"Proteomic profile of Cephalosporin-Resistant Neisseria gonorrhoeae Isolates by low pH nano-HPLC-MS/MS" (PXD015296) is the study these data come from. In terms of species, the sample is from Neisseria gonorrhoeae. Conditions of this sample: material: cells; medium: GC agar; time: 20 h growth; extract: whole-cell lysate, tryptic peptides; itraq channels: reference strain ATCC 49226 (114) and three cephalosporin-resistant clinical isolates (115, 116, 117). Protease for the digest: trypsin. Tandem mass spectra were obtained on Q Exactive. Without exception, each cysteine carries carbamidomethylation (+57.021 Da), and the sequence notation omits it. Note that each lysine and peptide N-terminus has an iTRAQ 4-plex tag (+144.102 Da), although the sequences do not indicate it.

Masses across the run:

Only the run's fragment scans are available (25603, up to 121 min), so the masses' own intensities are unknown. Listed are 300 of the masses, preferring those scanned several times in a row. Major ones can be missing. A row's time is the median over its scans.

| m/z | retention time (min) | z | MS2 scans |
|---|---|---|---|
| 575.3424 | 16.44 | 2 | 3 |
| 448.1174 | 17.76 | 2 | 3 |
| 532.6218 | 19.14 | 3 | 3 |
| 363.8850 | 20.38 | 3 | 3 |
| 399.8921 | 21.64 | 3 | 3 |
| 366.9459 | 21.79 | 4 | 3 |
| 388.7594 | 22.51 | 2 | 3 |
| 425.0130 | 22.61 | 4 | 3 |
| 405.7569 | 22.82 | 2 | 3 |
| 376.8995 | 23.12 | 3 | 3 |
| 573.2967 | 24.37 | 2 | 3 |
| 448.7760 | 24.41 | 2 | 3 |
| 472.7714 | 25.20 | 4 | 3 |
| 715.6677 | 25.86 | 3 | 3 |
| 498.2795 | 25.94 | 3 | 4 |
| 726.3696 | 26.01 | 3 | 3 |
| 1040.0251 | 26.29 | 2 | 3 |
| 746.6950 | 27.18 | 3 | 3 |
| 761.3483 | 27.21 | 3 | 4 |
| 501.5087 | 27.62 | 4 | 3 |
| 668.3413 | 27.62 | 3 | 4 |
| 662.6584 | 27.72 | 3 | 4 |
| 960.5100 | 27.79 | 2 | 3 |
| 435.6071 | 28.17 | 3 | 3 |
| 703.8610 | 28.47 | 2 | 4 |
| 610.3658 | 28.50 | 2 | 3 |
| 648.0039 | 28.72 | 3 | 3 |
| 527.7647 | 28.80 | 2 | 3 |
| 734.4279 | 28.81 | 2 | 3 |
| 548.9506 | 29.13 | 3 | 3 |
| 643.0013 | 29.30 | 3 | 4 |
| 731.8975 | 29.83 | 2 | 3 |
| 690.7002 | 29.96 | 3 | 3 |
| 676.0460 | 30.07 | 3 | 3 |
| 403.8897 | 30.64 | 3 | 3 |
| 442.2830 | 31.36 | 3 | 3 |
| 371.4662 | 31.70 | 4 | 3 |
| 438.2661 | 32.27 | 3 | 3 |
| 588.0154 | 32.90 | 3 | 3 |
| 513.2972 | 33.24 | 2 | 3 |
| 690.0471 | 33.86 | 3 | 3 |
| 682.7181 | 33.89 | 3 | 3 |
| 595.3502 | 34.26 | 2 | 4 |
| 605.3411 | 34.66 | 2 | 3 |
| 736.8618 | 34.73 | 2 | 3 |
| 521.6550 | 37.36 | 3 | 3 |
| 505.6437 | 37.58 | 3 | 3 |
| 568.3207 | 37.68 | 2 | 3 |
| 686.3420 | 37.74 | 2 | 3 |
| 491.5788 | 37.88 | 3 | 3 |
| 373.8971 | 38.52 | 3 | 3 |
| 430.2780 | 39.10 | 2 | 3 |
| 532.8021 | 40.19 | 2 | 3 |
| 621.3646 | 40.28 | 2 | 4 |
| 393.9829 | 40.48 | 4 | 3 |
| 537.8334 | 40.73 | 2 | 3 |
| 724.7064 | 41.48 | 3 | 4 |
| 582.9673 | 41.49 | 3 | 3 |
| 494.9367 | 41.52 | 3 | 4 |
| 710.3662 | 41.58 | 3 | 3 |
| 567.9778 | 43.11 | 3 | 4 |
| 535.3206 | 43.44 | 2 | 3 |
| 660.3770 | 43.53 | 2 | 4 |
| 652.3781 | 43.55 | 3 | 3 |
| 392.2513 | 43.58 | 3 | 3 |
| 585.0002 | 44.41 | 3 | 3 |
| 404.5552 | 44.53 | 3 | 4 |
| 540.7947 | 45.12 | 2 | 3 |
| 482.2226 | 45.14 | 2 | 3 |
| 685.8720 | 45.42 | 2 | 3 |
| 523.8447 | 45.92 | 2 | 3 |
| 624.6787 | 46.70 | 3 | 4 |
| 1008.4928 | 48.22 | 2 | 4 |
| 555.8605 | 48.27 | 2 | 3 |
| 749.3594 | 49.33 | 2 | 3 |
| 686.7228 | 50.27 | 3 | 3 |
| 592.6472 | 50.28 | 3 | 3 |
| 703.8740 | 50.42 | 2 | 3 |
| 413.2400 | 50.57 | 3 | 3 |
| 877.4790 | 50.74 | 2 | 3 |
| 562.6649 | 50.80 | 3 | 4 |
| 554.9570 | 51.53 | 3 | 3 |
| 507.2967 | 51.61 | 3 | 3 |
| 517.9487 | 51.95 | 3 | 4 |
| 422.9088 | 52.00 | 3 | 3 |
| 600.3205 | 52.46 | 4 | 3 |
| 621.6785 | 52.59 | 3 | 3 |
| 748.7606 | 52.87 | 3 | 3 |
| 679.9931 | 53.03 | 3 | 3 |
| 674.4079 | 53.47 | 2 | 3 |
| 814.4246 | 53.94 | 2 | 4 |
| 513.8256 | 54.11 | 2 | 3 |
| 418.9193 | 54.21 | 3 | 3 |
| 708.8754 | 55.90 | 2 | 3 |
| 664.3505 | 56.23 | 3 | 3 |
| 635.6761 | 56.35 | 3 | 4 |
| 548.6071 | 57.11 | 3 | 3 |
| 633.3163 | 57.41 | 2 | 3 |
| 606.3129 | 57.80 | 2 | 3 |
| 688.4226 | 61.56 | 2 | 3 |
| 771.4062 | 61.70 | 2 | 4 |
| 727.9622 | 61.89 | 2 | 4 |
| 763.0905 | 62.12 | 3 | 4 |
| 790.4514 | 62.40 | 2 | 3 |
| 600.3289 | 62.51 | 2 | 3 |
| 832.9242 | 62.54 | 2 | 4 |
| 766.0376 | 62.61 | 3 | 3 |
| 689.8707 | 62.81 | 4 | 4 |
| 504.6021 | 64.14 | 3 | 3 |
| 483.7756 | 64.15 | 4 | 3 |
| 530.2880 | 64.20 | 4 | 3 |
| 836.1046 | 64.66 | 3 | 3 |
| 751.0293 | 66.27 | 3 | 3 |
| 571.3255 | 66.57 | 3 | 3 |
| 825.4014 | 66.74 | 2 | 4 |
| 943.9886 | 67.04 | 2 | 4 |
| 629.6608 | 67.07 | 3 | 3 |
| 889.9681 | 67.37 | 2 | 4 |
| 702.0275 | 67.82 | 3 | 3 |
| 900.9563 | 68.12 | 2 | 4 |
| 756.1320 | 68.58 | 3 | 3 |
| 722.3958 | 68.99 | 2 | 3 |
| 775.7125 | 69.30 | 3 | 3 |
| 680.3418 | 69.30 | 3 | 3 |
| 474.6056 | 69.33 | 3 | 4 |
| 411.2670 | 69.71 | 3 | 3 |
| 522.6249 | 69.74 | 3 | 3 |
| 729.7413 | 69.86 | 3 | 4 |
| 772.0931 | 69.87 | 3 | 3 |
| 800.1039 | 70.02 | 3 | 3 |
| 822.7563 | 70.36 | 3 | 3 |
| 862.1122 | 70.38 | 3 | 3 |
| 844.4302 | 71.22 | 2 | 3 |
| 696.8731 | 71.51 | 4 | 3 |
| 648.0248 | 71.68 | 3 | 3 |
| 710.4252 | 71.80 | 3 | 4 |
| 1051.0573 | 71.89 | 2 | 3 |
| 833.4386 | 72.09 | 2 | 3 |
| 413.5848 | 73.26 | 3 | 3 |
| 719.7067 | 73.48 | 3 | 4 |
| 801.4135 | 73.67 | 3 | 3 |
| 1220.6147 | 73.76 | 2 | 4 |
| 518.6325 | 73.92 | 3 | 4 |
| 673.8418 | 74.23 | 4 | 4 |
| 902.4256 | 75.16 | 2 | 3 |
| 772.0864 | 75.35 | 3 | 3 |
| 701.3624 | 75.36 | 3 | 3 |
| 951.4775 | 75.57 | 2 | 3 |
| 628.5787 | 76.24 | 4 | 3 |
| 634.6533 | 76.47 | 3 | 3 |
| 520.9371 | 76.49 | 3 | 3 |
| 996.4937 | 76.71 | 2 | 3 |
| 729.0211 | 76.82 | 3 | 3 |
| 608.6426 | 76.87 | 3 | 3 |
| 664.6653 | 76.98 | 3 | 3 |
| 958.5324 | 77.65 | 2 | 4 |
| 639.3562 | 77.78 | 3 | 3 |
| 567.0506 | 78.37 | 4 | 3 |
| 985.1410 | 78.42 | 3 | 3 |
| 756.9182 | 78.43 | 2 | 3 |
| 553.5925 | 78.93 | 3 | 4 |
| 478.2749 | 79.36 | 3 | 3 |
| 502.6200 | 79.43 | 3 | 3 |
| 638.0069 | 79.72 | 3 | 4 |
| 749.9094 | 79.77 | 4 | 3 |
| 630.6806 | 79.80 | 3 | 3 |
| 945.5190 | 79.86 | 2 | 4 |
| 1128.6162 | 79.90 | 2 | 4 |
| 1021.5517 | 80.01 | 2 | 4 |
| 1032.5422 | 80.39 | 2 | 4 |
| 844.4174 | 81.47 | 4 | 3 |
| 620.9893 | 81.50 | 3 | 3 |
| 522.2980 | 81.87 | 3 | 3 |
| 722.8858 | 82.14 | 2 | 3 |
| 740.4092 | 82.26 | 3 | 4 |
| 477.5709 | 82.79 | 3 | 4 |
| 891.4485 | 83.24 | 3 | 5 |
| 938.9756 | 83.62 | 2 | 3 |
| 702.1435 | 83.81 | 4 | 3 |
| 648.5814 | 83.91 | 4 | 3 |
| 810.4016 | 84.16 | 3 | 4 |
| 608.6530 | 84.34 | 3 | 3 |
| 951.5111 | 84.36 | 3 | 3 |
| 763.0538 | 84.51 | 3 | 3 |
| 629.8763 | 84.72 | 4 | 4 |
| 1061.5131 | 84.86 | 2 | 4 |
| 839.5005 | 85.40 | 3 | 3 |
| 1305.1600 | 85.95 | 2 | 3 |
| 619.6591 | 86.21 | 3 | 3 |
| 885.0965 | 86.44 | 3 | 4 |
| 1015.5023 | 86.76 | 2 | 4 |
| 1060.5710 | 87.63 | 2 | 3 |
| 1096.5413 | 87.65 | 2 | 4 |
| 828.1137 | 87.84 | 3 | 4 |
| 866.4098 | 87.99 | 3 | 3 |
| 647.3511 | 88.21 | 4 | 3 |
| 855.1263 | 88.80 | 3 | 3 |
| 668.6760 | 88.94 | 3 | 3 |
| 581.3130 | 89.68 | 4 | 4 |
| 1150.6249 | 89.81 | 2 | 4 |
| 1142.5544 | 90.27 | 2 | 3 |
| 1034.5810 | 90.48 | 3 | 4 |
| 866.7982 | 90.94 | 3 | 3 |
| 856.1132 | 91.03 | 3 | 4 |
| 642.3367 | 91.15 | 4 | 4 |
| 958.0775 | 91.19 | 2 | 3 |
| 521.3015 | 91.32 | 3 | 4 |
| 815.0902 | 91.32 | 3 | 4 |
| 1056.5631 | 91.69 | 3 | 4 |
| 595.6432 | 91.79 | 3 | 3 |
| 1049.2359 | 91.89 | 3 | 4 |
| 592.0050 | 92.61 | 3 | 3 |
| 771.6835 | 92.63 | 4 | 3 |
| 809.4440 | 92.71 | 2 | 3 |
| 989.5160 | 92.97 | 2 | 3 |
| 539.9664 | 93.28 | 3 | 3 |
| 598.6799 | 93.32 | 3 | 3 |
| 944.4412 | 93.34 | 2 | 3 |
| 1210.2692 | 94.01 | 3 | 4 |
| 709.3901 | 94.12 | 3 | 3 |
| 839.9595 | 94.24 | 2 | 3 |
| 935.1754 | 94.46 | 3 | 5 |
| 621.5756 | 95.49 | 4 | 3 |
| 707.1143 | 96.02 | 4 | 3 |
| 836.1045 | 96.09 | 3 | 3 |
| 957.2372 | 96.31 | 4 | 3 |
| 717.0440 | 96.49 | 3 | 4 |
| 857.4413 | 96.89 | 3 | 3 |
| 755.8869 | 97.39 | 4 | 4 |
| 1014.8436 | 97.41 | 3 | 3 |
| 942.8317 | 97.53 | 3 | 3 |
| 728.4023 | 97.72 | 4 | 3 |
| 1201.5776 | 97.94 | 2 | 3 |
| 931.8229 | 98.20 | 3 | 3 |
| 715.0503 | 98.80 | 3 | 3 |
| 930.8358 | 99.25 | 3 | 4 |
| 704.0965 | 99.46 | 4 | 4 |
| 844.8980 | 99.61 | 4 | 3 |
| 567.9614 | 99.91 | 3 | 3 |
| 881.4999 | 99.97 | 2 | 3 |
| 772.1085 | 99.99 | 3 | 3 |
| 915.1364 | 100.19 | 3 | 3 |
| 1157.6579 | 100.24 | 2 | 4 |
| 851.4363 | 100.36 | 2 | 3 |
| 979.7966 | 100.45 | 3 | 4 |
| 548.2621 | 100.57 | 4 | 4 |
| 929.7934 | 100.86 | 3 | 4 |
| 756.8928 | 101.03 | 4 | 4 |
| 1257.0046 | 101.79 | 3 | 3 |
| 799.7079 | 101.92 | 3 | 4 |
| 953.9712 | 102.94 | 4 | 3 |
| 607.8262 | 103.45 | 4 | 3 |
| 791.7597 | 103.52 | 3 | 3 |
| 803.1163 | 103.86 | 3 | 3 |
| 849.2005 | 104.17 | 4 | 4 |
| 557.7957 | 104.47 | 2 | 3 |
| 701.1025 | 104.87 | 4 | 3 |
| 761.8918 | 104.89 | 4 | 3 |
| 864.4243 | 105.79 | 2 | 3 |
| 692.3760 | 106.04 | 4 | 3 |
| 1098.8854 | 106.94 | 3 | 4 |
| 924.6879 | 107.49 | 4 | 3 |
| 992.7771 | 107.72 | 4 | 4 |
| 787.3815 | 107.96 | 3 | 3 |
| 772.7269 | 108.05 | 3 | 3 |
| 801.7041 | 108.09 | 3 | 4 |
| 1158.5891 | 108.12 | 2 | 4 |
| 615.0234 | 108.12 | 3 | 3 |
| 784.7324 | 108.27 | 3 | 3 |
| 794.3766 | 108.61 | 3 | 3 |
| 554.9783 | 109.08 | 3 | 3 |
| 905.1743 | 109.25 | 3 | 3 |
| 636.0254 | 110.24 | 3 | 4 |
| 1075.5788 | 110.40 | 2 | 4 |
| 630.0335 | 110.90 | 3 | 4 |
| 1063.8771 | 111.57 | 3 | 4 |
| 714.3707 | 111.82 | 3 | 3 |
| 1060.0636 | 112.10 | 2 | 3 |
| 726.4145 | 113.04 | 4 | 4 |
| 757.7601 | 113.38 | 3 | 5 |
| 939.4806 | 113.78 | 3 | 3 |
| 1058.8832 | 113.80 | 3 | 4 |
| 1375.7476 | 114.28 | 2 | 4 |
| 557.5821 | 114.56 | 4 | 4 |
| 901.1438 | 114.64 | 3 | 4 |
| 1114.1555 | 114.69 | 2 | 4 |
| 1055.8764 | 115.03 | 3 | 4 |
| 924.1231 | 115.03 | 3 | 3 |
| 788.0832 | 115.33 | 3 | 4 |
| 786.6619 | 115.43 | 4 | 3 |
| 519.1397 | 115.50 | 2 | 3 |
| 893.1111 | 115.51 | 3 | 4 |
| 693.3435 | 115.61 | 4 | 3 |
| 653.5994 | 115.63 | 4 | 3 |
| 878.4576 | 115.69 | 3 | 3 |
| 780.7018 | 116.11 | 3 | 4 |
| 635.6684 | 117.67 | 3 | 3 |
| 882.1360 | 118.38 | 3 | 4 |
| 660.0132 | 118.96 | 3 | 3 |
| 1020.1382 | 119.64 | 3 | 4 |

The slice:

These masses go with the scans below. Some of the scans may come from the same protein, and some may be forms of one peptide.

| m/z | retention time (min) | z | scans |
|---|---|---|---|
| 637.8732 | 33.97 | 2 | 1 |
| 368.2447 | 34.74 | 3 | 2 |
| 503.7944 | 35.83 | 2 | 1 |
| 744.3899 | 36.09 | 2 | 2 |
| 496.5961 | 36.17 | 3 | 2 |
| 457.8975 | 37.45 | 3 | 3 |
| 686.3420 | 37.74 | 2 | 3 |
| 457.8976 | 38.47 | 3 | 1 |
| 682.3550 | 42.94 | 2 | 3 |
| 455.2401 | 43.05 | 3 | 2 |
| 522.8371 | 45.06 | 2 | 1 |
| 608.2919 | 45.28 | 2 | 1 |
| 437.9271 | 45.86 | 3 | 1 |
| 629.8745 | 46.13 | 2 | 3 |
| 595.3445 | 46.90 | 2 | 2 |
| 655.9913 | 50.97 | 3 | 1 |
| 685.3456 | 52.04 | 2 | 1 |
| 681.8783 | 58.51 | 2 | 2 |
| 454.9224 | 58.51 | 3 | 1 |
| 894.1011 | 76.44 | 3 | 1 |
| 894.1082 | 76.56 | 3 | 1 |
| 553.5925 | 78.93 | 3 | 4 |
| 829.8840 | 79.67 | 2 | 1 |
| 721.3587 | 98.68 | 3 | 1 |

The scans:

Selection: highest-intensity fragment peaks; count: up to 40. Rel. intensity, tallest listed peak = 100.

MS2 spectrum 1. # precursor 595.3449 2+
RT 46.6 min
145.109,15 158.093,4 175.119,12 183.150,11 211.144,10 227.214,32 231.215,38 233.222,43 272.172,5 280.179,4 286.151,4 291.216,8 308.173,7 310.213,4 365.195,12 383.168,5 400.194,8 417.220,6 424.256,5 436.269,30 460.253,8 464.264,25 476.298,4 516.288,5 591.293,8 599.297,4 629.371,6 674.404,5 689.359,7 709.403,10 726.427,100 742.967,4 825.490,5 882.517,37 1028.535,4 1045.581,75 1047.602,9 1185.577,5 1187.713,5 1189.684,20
Interpretation: YGVPIVNQR (almost certain, 99%)
Peak labels: y_6 726.427, y_8 882.517, a_3 436.269, b_3 464.264, precursor 1189.684, cleaved tag 145.109, b_2 365.195, y_1 175.119, int PI-CO 183.150, int PI 211.144, y_6-NH3 709.403, y_3-NH3 400.194, b_1 308.173, y_3 417.220, y_5 629.371, b_5 674.404, int PIVN 424.256, y_7 825.490, y_4 516.288, int VPI 310.213, y_2-NH3 286.151, a_1 280.179, y_1-NH3 158.093

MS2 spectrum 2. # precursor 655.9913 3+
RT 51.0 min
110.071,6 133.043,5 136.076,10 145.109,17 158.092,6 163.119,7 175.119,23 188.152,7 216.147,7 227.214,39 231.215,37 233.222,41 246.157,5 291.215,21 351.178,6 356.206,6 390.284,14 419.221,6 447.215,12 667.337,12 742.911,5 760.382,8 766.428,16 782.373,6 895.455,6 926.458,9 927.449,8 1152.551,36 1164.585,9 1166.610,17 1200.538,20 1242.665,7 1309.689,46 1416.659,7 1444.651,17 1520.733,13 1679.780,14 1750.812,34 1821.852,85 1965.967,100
Interpretation: AACPNRPECPFYLAR (almost certain, 99%)
Peak labels: precursor 1965.967, y_9 1152.551, y_14 1750.812, y_1 175.119, b_9 1200.538, b_11 1444.651, cleaved tag 145.109, y_6 766.428, y_13 1679.780, b_3 447.215, imm(Y) 136.076, y_7 926.458, y_12++ 760.382, a_1 188.152, b_1 216.147, a_11 1416.659, a_3 419.221, y_1-NH3 158.092, y_2 246.157, imm(C(cam)) 133.043

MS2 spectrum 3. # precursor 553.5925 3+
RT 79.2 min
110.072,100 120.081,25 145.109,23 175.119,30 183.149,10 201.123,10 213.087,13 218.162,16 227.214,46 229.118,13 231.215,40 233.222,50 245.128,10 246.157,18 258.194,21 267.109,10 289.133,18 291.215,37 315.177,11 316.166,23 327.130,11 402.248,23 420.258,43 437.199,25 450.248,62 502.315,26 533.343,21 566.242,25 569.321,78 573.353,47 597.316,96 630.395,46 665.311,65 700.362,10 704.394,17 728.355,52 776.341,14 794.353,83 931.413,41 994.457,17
Interpretation: TFGFMHEVEMMR (almost certain, 99%)
Peak labels: imm(H) 110.072, b_4 597.316, y_6 794.353, a_4 569.321, y_5 665.311, b_3 450.248, b_5 728.355, y_7 931.413, y_1 175.119, y_3 437.199, y_4 566.242, imm(F) 120.081, cleaved tag 145.109, b_1 246.157, y_2-NH3 289.133, b_7 994.457, a_1 218.162, y_6-H2O 776.341, int EV 229.118, int HE 267.109, int EV-CO 201.123, a_5 700.362

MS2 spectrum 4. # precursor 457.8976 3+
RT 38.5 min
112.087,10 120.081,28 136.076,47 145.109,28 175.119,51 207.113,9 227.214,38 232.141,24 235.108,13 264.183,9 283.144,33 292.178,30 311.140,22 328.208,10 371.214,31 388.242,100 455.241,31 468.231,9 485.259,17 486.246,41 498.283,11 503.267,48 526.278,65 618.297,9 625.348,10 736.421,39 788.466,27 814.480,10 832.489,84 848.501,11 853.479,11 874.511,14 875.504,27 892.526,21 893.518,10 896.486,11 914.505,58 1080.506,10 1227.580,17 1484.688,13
Interpretation: FYAVEDN[+0.9840]GRR (almost certain, 99%)
Peak labels: y_3 388.242, b_3 526.278, y_1 175.119, y_4 503.267, imm(Y) 136.076, y_4-NH3 486.246, b_2 455.241, y_3-NH3 371.214, b_1 292.178, cleaved tag 145.109, imm(F) 120.081, y_4-H2O 485.259, int YA 235.108, a_3 498.283, b_4 625.348, imm(R-NH3) 112.087, y_9 1080.506, y_5 618.297, a_1 264.183, int YA-CO 207.113

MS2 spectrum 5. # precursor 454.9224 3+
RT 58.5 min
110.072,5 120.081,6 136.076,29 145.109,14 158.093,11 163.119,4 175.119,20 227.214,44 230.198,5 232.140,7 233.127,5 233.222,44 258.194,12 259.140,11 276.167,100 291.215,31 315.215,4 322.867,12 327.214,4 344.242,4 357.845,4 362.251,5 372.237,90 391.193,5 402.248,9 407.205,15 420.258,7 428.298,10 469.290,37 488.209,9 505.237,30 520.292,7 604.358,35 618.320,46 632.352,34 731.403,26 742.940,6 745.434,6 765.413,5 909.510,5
Interpretation: LNPYLINDTR (almost certain, 99%)
Peak labels: y_2 276.167, b_2 372.237, y_5 618.320, b_3 469.290, a_4 604.358, b_4 632.352, y_4 505.237, imm(Y) 136.076, y_6 731.403, y_1 175.119, cleaved tag 145.109, b_1 258.194, y_1-NH3 158.093, y_2-NH3 259.140, y_4-NH3 488.209, b_5 745.434, a_1 230.198, y_3 391.193, a_2 344.242

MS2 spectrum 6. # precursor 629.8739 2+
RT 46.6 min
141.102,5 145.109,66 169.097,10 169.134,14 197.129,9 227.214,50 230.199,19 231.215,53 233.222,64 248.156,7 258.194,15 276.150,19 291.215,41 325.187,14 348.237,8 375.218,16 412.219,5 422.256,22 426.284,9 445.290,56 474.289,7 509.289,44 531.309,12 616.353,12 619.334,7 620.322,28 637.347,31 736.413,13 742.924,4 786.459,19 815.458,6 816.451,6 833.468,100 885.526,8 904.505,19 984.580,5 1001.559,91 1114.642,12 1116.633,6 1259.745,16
Interpretation: IPAPVQSMK (almost certain, 99%)
Peak labels: y_6 833.468, y_8 1001.559, cleaved tag 145.109, y_3 509.289, y_1 291.215, y_4 637.347, y_4-NH3 620.322, y_2 422.256, a_1 230.199, y_7 904.505, b_1 258.194, int PV-CO 169.134, int PVQ 325.187, y_5 736.413, int PA 169.097, b_3 426.284, int PV 197.129, y_4-H2O 619.334, y_6-H2O 815.458, int PA-CO 141.102, int PVQS 412.219

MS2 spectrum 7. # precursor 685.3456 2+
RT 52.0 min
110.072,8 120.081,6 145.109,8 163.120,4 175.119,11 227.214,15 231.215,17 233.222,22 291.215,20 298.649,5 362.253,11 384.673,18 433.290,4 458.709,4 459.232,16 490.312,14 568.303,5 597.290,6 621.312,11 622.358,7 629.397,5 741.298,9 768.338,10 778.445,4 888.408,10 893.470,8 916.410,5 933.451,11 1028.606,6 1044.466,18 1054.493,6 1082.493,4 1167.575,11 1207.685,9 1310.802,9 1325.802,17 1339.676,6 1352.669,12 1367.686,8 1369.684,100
Interpretation: GMSPSDEVLIR plus a sodium ion in place of a proton (+21.982 Da), site not determined (about even, 40%) / something else (about even, 60%)
Peak labels: precursor 1369.684, y_8-NH3 933.451, y_1 175.119, b_6 741.298, cleaved tag 145.109, a_9 1054.493, y_5 629.397, b_9 1082.493

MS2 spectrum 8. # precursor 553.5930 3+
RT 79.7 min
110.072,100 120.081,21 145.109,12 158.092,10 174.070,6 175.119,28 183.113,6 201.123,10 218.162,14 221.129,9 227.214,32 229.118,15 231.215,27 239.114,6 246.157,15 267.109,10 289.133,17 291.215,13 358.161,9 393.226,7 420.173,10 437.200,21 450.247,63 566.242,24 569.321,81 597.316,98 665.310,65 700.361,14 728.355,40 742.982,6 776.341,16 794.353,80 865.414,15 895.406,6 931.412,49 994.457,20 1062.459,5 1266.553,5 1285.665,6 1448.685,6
The same precursor as scan 3. Recurring here: scan 3's b_5, b_7, y_1, y_3, y_4, y_5, y_6 and y_7.
Interpretation: TFGFMHEVEMMR (almost certain, 99%)
Peak labels: imm(H) 110.072, b_4 597.316, a_4 569.321, y_6 794.353, y_5 665.310, b_3 450.247, y_7 931.412, b_5 728.355, y_1 175.119, y_4 566.242, y_3 437.200, imm(F) 120.081, b_7 994.457, y_2-NH3 289.133, y_6-H2O 776.341, b_1 246.157, b_6 865.414, int EV 229.118, a_1 218.162, a_5 700.361, cleaved tag 145.109, y_1-NH3 158.092, int EV-CO 201.123, int HE 267.109, y_3-NH3 420.173, int EVE 358.161, b_2 393.226, int HE-CO 239.114, y_10 1266.553, y_8 1062.459

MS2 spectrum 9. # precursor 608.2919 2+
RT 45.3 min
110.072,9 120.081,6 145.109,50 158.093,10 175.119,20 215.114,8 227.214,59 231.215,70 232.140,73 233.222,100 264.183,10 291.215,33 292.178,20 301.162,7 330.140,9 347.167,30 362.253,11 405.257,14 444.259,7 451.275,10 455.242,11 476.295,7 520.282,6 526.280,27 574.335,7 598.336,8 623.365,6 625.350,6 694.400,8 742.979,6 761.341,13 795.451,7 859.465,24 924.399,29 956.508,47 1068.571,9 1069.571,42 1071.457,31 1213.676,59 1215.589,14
Against scan 4, the neutral mass is about 156.10 Da lighter. Shared peaks include scan 4's b_1, b_2, b_3, b_4 and y_1. Moved by the same mass: scan 4's y_3 to 232.140 (y_2 here), y_4 to 347.167 (y_3 here), y_9 to 924.399 (y_8 here).
Interpretation: FYAVEDN[+0.9840]GR (almost certain, 99%)
Peak labels: y_2 232.140, cleaved tag 145.109, y_3 347.167, y_8 924.399, b_3 526.280, y_1 175.119, b_1 292.178, y_7 761.341, b_2 455.242, y_1-NH3 158.093, a_1 264.183, y_3-NH3 330.140, y_2-NH3 215.114, b_4 625.350, imm(F) 120.081

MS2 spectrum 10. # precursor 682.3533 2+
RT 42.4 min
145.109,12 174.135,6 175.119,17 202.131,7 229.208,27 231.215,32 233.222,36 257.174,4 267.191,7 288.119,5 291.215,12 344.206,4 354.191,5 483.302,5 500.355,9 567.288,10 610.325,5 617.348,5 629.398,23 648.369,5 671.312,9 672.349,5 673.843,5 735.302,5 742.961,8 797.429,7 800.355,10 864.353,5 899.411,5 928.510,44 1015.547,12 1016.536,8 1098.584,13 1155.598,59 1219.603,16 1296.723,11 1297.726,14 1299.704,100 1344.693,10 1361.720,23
Interpretation: GM[+15.9949]SPSDEVLIR (almost certain, 99%)
Peak labels: y_8 928.510, y_5 629.398, y_1 175.119, y_10-CH4SO 1098.584, cleaved tag 145.109, y_9 1015.547, b_7-CH4SO 800.355, y_4 500.355, b_6-CH4SO 671.312, b_1 202.131, a_1 174.135, precursor-NH3++ 673.843, b_7 864.353

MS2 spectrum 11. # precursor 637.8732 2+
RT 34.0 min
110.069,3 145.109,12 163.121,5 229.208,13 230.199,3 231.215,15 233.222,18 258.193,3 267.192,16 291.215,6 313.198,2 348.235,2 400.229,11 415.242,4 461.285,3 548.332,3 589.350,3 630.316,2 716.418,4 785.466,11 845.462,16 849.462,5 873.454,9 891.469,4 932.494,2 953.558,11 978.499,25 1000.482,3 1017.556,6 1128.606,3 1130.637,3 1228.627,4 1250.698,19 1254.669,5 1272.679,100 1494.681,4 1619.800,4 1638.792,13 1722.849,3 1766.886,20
Relative to scan 6, the neutral mass is about 16.00 Da heavier. Recurring here: scan 6's b_1 and y_1. Shifted by that mass: that scan's y_6 to 849.462, y_8 to 1017.556.
Interpretation: IPAPVQSM[+15.9949]K (highly likely, 90%)
Peak labels: cleaved tag 145.109, y_8-CH4SO 953.558, y_6-CH4SO 785.466, y_8 1017.556, y_1 291.215, y_6 849.462, y_3-CH4SO 461.285, b_1 258.193, a_1 230.199

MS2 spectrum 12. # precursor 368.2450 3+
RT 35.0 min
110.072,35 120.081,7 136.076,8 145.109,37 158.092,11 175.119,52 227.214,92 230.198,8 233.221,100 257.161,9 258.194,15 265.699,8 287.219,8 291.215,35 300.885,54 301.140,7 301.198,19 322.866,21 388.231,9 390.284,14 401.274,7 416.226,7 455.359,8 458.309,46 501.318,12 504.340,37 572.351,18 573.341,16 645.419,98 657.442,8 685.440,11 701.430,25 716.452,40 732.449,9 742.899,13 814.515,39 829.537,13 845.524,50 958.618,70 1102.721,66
Interpretation: IKDALVR (almost certain, 99%)
Peak labels: b_3 645.419, precursor 1102.721, y_1 175.119, y_6 845.524, y_4 458.309, b_4 716.452, cleaved tag 145.109, int KDAL 572.351, y_5 573.341, b_1 258.194, b_5 829.537, y_1-NH3 158.092, y_2-NH3 257.161, a_1 230.198, b_2++ 265.699

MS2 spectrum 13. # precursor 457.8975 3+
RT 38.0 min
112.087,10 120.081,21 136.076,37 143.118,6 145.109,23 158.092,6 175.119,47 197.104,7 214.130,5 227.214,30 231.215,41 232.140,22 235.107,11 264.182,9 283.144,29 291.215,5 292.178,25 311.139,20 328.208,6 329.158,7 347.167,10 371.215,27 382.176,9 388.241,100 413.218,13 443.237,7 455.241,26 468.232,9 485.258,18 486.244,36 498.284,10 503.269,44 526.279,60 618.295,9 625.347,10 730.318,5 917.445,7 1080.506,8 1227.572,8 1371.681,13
The same precursor as scan 4. The peaks in common include that scan's b_2, b_3, b_4, y_1, y_3, y_4, y_5 and y_9.
Interpretation: FYAVEDN[+0.9840]GRR (almost certain, 99%)
Peak labels: y_3 388.241, b_3 526.279, y_1 175.119, y_4 503.269, imm(Y) 136.076, y_4-NH3 486.244, y_3-NH3 371.215, b_2 455.241, b_1 292.178, cleaved tag 145.109, imm(F) 120.081, y_4-H2O 485.258, precursor 1371.681, int YA 235.107, b_4 625.347, a_3 498.284, imm(R-NH3) 112.087, a_1 264.182, y_5 618.295, y_9 1080.506, y_8 917.445, int N[+0.9840]GR 329.158, y_1-NH3 158.092, int GR 214.130, y_6-NH3 730.318

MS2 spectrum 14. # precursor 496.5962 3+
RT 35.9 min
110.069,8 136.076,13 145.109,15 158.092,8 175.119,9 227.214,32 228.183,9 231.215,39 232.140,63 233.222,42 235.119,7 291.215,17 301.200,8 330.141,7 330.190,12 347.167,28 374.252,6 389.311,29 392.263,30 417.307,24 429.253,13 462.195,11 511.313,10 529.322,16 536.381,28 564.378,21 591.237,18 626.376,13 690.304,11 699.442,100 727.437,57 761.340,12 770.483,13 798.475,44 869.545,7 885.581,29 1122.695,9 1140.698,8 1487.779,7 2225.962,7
Relative to scan 9, this peptide measures about 272.20 Da heavier. The peaks in common include scan 9's y_1, y_2, y_3 and y_7. Shifted by that mass: that scan's b_1 to 564.378 (b_2 here), b_2 to 727.437 (b_3 here), b_3 to 798.475 (b_4 here).
Interpretation: KFYAVEDN[+0.9840]GR (almost certain, 99%)
Peak labels: a_3 699.442, y_2 232.140, b_3 727.437, b_4 798.475, a_1 389.311, a_2 536.381, y_3 347.167, b_1 417.307, b_2 564.378, y_5 591.237, cleaved tag 145.109, a_4 770.483, imm(Y) 136.076, y_7 761.340, y_6 690.304, y_4 462.195, y_1 175.119, y_1-NH3 158.092, precursor 1487.779, y_3-NH3 330.141

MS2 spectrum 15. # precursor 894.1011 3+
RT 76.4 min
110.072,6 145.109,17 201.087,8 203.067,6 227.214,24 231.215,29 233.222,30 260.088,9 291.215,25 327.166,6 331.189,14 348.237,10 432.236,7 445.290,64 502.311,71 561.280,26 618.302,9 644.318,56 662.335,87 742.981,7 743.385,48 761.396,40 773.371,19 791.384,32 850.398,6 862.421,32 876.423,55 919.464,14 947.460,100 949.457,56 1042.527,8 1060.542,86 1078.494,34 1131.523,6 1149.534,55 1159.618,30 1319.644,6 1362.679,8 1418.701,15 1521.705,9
Interpretation: WTETVN[+0.9840]ALVSDGIAESAECGPGK (almost certain, 99%)
Peak labels: b_7 947.460, b_8 1060.542, y_4 502.311, y_3 445.290, y_8 949.457, b_4-H2O 644.318, y_10 1149.534, b_6 876.423, b_5-H2O 743.385, b_5 761.396, y_9 1078.494, y_6 791.384, y_7 862.421, b_9 1159.618, b_3 561.280, y_1 291.215, y_6-H2O 773.371, cleaved tag 145.109, b_12 1418.701, a_7 919.464, b_1 331.189, y_2 348.237, y_14 1521.705, int SDG 260.088, b_8-H2O 1042.527, int AE 201.087, b_2 432.236, y_10-H2O 1131.523, int SD 203.067, y_12 1319.644

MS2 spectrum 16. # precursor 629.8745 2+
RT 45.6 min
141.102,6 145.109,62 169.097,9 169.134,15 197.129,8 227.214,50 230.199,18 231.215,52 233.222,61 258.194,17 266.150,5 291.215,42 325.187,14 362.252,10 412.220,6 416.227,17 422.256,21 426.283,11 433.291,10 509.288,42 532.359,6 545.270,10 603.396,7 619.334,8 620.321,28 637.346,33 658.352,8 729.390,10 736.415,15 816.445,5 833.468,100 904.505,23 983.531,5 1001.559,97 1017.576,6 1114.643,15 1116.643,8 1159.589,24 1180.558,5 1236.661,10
The same precursor as scan 6. Recurring here: scan 6's y_1, y_2, y_3, y_4, y_5, y_6, y_7 and y_8.
Interpretation: IPAPVQSMK (almost certain, 99%)
Peak labels: y_6 833.468, y_8 1001.559, cleaved tag 145.109, y_3 509.288, y_1 291.215, y_4 637.346, y_4-NH3 620.321, y_7 904.505, y_2 422.256, a_1 230.199, b_1 258.194, y_5 736.415, int PV-CO 169.134, int PVQ 325.187, b_3 426.283, int PA 169.097, y_4-H2O 619.334, int PV 197.129, int PA-CO 141.102, int PVQS 412.220, y_6-NH3 816.445, int PAP 266.150

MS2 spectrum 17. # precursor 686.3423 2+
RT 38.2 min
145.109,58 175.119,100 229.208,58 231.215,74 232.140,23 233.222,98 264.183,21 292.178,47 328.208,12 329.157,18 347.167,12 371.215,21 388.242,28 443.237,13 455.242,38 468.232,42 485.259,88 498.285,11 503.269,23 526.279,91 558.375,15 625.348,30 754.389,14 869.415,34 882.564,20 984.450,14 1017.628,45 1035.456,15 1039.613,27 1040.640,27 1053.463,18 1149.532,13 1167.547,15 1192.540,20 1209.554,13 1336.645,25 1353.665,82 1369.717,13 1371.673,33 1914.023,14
Same neutral mass as scan 13, in a different charge state and at about the same time. Recurring here: that scan's b_1, b_2, b_3, b_4, y_1, y_3 and y_4.
Interpretation: FYAVEDN[+0.9840]GRR (almost certain, 99%)
Peak labels: y_1 175.119, b_3 526.279, y_4-H2O 485.259, cleaved tag 145.109, b_1 292.178, b_2 455.242, b_6 869.415, precursor 1371.673, b_4 625.348, y_3 388.242, y_4 503.269, a_1 264.183, y_3-NH3 371.215, int N[+0.9840]GR 329.157, b_5 754.389, b_7 984.450, a_3 498.285

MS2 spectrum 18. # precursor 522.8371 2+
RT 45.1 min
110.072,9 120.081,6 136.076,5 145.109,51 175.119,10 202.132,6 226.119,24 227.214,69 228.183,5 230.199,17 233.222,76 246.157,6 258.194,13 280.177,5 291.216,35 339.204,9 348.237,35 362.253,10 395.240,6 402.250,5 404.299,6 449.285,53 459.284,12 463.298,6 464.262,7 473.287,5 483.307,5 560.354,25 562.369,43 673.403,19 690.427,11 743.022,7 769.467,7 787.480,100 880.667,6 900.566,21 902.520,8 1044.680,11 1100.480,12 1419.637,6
Interpretation: LPQLTGK (almost certain, 99%)
Peak labels: y_6 787.480, y_3 449.285, cleaved tag 145.109, y_4 562.369, y_1 291.216, y_2 348.237, int PQ 226.119, y_5-NH3 673.403, a_1 230.199, b_1 258.194, y_5 690.427, int PQL 339.204, y_6-H2O 769.467, b_3 483.307

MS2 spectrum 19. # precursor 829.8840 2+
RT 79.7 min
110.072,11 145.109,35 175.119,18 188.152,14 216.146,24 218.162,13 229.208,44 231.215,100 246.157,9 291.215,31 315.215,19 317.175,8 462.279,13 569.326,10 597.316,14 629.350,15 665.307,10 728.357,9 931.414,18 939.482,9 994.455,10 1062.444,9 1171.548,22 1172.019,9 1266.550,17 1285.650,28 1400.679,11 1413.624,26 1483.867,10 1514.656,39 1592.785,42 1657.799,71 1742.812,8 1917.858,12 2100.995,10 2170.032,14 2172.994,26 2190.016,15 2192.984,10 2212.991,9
The same neutral mass as scan 3, at another charge and at about the same time. The peaks in common include that scan's b_1, b_4, b_5, b_7, y_1, y_5 and y_7.
Interpretation: TFGFMHEVEMMR (almost certain, 99%)
Peak labels: cleaved tag 145.109, y_11 1413.624, y_1 175.119, y_7 931.414, y_10 1266.550, b_4 597.316, a_1 218.162, imm(H) 110.072, y_5 665.307, b_7 994.455, b_1 246.157, y_8 1062.444, b_5 728.357

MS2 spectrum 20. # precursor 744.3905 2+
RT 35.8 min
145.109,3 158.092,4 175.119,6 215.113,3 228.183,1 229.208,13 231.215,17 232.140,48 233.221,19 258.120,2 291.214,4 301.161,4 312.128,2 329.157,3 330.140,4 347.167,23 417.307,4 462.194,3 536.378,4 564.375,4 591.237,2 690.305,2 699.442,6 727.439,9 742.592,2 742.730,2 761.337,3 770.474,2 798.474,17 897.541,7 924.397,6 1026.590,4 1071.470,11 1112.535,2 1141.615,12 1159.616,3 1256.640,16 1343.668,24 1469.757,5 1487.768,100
Same neutral mass as scan 14, at another charge and at about the same time. Shared peaks include that scan's b_4, y_1, y_2, y_3, y_4, y_5, y_6 and y_7.
Interpretation: KFYAVEDN[+0.9840]GR (almost certain, 99%)
Peak labels: precursor 1487.768, y_2 232.140, y_3 347.167, b_4 798.474, b_8 1256.640, b_7 1141.615, y_9 1071.470, b_3 727.439, b_5 897.541, a_3 699.442, y_8 924.397, y_1 175.119, b_1 417.307, b_2 564.375, y_3-NH3 330.140, y_1-NH3 158.092, b_6 1026.590, a_2 536.378, y_4 462.194, y_7 761.337, y_2-NH3 215.113, cleaved tag 145.109, y_3-H2O 329.157, y_6 690.305, y_5 591.237

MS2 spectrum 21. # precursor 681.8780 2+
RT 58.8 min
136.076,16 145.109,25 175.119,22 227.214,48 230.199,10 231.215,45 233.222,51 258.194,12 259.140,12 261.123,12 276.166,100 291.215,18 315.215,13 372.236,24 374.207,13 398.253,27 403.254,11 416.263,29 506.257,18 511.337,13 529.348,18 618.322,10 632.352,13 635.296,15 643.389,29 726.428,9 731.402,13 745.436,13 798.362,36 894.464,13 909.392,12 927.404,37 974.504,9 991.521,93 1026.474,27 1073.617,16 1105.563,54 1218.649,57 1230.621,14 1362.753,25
The same neutral mass as scan 5, at another charge and at about the same time. Recurring here: scan 5's b_1, b_2, b_4, b_5, y_1, y_2, y_5 and y_6.
Interpretation: LNPYLINDTR (almost certain, 99%)
Peak labels: y_2 276.166, y_8 991.521, y_9 1105.563, cleaved tag 145.109, precursor 1362.753, b_2 372.236, y_1 175.119, imm(Y) 136.076, y_7 894.464, b_4 632.352, b_5 745.436, int PYL 374.207, y_6 731.402, int PY 261.123, b_1 258.194, y_2-NH3 259.140, a_1 230.199, y_5 618.322

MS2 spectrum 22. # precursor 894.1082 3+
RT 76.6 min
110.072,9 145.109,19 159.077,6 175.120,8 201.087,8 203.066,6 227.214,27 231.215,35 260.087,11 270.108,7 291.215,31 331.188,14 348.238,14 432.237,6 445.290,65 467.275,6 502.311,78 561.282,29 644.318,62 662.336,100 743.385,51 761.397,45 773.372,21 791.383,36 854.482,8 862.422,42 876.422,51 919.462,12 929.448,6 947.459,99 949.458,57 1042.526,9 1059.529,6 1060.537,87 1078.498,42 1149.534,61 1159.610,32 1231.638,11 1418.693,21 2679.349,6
The same precursor as scan 15 and at about the same time. The peaks in common include that scan's y_2, y_3, y_4, y_6, y_7, y_8, y_9 and y_10.
Interpretation: WTETVN[+0.9840]ALVSDGIAESAECGPGK (almost certain, 99%)
Peak labels: b_7 947.459, b_8 1060.537, y_4 502.311, y_3 445.290, b_4-H2O 644.318, y_10 1149.534, y_8 949.458, b_6 876.422, b_5-H2O 743.385, b_5 761.397, y_7 862.422, y_9 1078.498, y_6 791.383, b_9 1159.610, y_1 291.215, b_3 561.282, y_6-H2O 773.372, b_12 1418.693, cleaved tag 145.109, b_1 331.188, y_2 348.238, a_7 919.462, int SDG 260.087, b_8-H2O 1042.526, int AE 201.087, b_7-H2O 929.448, int SD 203.066, int SA 159.077, b_2 432.237

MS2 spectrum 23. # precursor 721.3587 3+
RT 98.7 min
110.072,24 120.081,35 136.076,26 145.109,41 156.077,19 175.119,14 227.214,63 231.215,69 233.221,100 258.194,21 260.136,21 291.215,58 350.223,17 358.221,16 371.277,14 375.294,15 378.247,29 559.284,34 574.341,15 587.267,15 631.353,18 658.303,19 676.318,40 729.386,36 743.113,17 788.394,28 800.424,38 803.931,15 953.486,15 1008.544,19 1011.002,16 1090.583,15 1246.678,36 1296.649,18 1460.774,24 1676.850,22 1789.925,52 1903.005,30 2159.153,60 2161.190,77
Interpretation: AAACSALTDAGQITAFIEAH (about even, 60%) / something else (about even, 40%)
Peak labels: b_17-NH3 1789.925, cleaved tag 145.109, b_6 676.318, imm(F) 120.081, y_7 788.394, imm(H) 110.072, b_6-H2O 658.303, y_1 156.077, b_3 358.221, b_5-H2O 587.267

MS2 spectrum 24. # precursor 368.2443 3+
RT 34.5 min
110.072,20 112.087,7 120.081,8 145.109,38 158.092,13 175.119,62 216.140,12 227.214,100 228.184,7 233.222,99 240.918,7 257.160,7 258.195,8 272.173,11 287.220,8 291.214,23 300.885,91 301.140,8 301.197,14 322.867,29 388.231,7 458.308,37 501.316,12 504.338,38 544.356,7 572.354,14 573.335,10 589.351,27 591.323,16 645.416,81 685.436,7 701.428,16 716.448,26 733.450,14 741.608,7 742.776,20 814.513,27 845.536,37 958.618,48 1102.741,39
The same precursor as scan 12. The peaks in common include scan 12's b_1, b_3, b_4, y_1, y_4, y_5 and y_6.
Interpretation: IKDALVR (almost certain, 99%)
Peak labels: b_3 645.416, y_1 175.119, cleaved tag 145.109, y_6 845.536, y_4 458.308, b_4 716.448, int KDAL 572.354, y_1-NH3 158.092, y_5 573.335, b_1 258.195, y_2-NH3 257.160, imm(R-NH3) 112.087

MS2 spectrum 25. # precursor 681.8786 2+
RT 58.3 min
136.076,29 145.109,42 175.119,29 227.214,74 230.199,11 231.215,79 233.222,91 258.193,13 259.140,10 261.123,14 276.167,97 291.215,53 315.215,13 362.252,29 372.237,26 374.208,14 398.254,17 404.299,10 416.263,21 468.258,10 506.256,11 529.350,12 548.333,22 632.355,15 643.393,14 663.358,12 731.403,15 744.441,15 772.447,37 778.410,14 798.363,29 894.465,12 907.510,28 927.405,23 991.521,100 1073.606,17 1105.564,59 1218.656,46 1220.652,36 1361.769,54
Same precursor as scan 21. The peaks in common include that scan's b_2, b_4, y_1, y_2, y_6, y_7, y_8 and y_9.
Interpretation: LNPYLINDTR (almost certain, 99%)
Peak labels: y_8 991.521, y_2 276.167, y_9 1105.564, cleaved tag 145.109, imm(Y) 136.076, y_1 175.119, b_2 372.237, y_6 731.403, b_4 632.355, int PYL 374.208, b_1 258.193, y_7 894.465, a_1 230.199, y_2-NH3 259.140

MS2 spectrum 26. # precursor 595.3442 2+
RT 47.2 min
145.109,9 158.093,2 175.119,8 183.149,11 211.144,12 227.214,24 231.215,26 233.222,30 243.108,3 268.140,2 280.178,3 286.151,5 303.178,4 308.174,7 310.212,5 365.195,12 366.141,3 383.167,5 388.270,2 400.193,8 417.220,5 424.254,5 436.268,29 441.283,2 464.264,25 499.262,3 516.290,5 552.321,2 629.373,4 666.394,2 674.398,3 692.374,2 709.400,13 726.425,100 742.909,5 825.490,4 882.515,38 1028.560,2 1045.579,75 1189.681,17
The same precursor as scan 1. The peaks in common include that scan's b_5, y_1, y_3, y_4, y_5, y_6, y_7 and y_8.
Interpretation: YGVPIVNQR (almost certain, 99%)
Peak labels: y_6 726.425, y_8 882.515, a_3 436.268, b_3 464.264, precursor 1189.681, y_6-NH3 709.400, int PI 211.144, b_2 365.195, int PI-CO 183.149, cleaved tag 145.109, y_3-NH3 400.193, y_1 175.119, b_1 308.174, int VPI 310.212, y_4 516.290, int PIVN 424.254, y_2-NH3 286.151, y_3 417.220, y_5 629.373, y_2 303.178, y_7 825.490, a_1 280.178, int NQ 243.108, y_4-NH3 499.262, b_5 674.398, y_1-NH3 158.093

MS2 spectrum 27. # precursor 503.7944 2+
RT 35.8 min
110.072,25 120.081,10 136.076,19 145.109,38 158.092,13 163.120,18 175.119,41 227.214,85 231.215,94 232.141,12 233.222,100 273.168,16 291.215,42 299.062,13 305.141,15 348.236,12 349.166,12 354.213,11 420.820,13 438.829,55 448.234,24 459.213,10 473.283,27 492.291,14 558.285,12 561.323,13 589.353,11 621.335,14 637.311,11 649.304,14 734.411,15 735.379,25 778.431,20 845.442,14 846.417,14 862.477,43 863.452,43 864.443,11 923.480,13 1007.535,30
Interpretation: QLYSPVR (highly likely, 85%) / something else (less likely, 15%)
Peak labels: y_1 175.119, cleaved tag 145.109, imm(Y) 136.076, b_1 273.168, y_6 734.411, y_5 621.335, y_1-NH3 158.092, y_3-NH3 354.213

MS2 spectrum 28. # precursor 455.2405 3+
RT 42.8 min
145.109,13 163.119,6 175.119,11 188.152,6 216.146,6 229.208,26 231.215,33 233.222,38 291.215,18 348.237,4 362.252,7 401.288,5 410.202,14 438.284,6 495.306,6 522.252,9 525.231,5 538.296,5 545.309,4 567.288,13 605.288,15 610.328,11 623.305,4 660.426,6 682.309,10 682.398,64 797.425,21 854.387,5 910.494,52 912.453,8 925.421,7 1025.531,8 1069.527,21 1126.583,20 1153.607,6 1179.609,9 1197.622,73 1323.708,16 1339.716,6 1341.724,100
Interpretation: GM[+15.9949]SPSDEVLIR (about even, 60%) / something else (about even, 40%)
Peak labels: y_8-H2O 910.494, cleaved tag 145.109, y_1 175.119, y_3 401.288

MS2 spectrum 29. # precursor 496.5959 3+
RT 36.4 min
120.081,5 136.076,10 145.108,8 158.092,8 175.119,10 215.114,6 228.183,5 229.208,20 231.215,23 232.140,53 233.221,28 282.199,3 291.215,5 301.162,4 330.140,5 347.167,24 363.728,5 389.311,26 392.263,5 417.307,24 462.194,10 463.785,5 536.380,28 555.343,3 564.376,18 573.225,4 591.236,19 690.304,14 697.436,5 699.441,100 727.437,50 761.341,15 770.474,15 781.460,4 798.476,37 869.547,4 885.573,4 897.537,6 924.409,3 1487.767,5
The same neutral mass as scan 20, in a different charge state. The peaks in common include scan 20's y_1, y_2, y_3, y_4, y_5, y_6, y_7 and y_8.
Interpretation: KFYAVEDN[+0.9840]GR (almost certain, 99%)
Peak labels: a_3 699.441, y_2 232.140, b_3 727.437, b_4 798.476, a_2 536.380, a_1 389.311, y_3 347.167, b_1 417.307, y_5 591.236, b_2 564.376, y_7 761.341, y_6 690.304, y_4 462.194, y_1 175.119, imm(Y) 136.076, y_1-NH3 158.092, cleaved tag 145.108, b_5 897.537, y_2-NH3 215.114, y_3-NH3 330.140, precursor 1487.767, imm(F) 120.081, a_5 869.547, y_5-H2O 573.225, y_8 924.409

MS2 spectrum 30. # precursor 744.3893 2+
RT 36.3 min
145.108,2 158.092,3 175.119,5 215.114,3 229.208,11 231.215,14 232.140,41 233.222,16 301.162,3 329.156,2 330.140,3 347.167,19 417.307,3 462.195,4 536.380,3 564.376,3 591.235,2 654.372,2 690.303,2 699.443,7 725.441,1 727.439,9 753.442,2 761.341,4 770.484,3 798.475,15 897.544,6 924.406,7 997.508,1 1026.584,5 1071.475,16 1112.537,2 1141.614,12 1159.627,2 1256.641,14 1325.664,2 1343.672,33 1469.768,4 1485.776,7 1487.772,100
Same neutral mass as scan 29, in a different charge state and at about the same time. Shared peaks include scan 29's y_1, y_2, y_3, y_4, y_5, y_6, y_7 and y_8.
Interpretation: KFYAVEDN[+0.9840]GR (almost certain, 99%)
Peak labels: precursor 1487.772, y_2 232.140, y_3 347.167, y_9 1071.475, b_4 798.475, b_8 1256.641, b_7 1141.614, b_3 727.439, a_3 699.443, y_8 924.406, b_5 897.544, b_6 1026.584, y_1 175.119, y_7 761.341, y_4 462.195, b_1 417.307, y_1-NH3 158.092, a_2 536.380, b_2 564.376, y_2-NH3 215.114, y_3-NH3 330.140, a_4 770.484, y_3-H2O 329.156, cleaved tag 145.108, y_5 591.235, y_6 690.303

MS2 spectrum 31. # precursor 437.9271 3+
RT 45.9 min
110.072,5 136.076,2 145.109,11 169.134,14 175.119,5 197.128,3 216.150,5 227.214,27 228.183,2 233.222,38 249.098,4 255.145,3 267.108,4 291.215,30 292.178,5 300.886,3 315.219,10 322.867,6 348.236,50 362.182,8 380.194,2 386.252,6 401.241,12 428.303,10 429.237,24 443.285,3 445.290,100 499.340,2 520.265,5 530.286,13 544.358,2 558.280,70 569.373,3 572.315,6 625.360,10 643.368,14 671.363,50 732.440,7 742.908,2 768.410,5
Interpretation: FHELPVPGK (almost certain, 99%)
Peak labels: y_3 445.290, b_3 558.280, y_2 348.236, b_4 671.363, y_1 291.215, b_2 429.237, a_4 643.368, int PV-CO 169.134, a_3 530.286, a_2 401.241, cleaved tag 145.109, int HEL-H2O 362.182, b_5 768.410, b_1 292.178, imm(H) 110.072, int HE-H2O 249.098, int HE 267.108, int PV 197.128, y_4 544.358, int HEL 380.194

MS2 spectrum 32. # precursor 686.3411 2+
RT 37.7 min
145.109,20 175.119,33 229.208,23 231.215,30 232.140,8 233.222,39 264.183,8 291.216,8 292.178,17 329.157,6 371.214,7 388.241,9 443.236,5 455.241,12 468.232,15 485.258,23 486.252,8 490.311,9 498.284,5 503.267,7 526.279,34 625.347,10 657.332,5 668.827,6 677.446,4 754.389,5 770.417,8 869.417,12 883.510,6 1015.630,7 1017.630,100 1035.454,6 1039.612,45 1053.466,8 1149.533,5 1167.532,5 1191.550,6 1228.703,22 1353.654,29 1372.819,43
The same precursor as scan 17. The peaks in common include scan 17's b_2, b_3, b_4, b_5, b_6, y_1, y_3 and y_4.
Interpretation: FYAVEDN[+0.9840]GRR (almost certain, 98%)
Peak labels: b_3 526.279, y_1 175.119, y_4-H2O 485.258, cleaved tag 145.109, b_1 292.178, b_2 455.241, b_6 869.417, b_4 625.347, y_3 388.241, a_1 264.183, y_4 503.267, y_3-NH3 371.214, int N[+0.9840]GR 329.157, b_5 754.389, a_3 498.284

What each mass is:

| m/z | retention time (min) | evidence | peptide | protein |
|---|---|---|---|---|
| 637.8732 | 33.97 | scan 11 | IPAPVQSM[+15.9949]K | NGO_1297 |
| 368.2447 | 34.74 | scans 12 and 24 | IKDALVR | fabD |
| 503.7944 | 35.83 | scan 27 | QLYSPVR | fabD |
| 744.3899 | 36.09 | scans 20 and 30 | KFYAVEDN[+0.9840]GR | maeB |
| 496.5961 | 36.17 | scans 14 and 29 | KFYAVEDN[+0.9840]GR | maeB |
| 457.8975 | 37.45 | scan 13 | FYAVEDN[+0.9840]GRR | maeB |
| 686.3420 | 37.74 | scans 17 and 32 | FYAVEDN[+0.9840]GRR | maeB |
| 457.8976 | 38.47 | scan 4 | FYAVEDN[+0.9840]GRR | maeB |
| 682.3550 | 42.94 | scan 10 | GM[+15.9949]SPSDEVLIR | NGO_1297 |
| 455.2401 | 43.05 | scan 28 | GM[+15.9949]SPSDEVLIR (uncertain) | NGO_1297, if the peptide is right |
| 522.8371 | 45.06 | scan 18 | LPQLTGK | dinG |
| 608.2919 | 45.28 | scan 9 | FYAVEDN[+0.9840]GR | maeB |
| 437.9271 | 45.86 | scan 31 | FHELPVPGK | maeB |
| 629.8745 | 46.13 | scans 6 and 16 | IPAPVQSMK | NGO_1297 |
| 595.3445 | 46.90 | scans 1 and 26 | YGVPIVNQR | NGO_1297 |
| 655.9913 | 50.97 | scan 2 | AACPNRPECPFYLAR | dinG |
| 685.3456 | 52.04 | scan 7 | GMSPSDEVLIR and a sodium ion in place of a proton (+21.982 Da), position not fixed by the fragments (only a guess) | NGO_1297, if the peptide is right |
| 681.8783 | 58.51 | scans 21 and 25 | LNPYLINDTR | lpxC |
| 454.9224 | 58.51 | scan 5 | LNPYLINDTR | lpxC |
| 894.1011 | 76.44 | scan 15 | WTETVN[+0.9840]ALVSDGIAESAECGPGK | fabD |
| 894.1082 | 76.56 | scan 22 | WTETVN[+0.9840]ALVSDGIAESAECGPGK | fabD |
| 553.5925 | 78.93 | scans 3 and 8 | TFGFMHEVEMMR | lpxC |
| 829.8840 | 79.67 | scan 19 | TFGFMHEVEMMR | lpxC |
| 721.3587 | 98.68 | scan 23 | AAACSALTDAGQITAFIEAH (uncertain) | fabD, if the peptide is right |

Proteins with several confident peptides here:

- Scans 1, 6, 10, 11, 16 and 26: 3 peptides of UPF0210 protein NGO_1297 (NGO_1297, Q5F786). These scans cover residues 68-76, 123-133 and 442-450 of its 451 residues. Scans 7 and 28 may belong here too.
- Scans 2 and 18: 2 peptides of ATP-dependent DNA helicase DinG (dinG, A0A5K1QD45). These scans cover residues 240-254 and 322-328 of its 744 residues.
- Scans 3, 5, 8, 19, 21 and 25: 2 peptides of UDP-3-O-acyl-N-acetylglucosamine deacetylase (lpxC, Q5F569). These scans cover residues 53-62 and 192-203 of its 307 residues.
- Scans 4, 9, 13, 14, 17, 20, 29, 30, 31 and 32: 4 peptides of Malic enzyme (maeB, A0A1D3FBC0). These scans cover residues 12-20 and 240-250 of its 426 residues.
- Scans 12, 15, 22, 24 and 27: 3 peptides of Malonyl CoA-acyl carrier protein transacylase (fabD, A0AB74E9A1). These scans cover residues 241-277 of its 308 residues. Scan 23 may belong here too.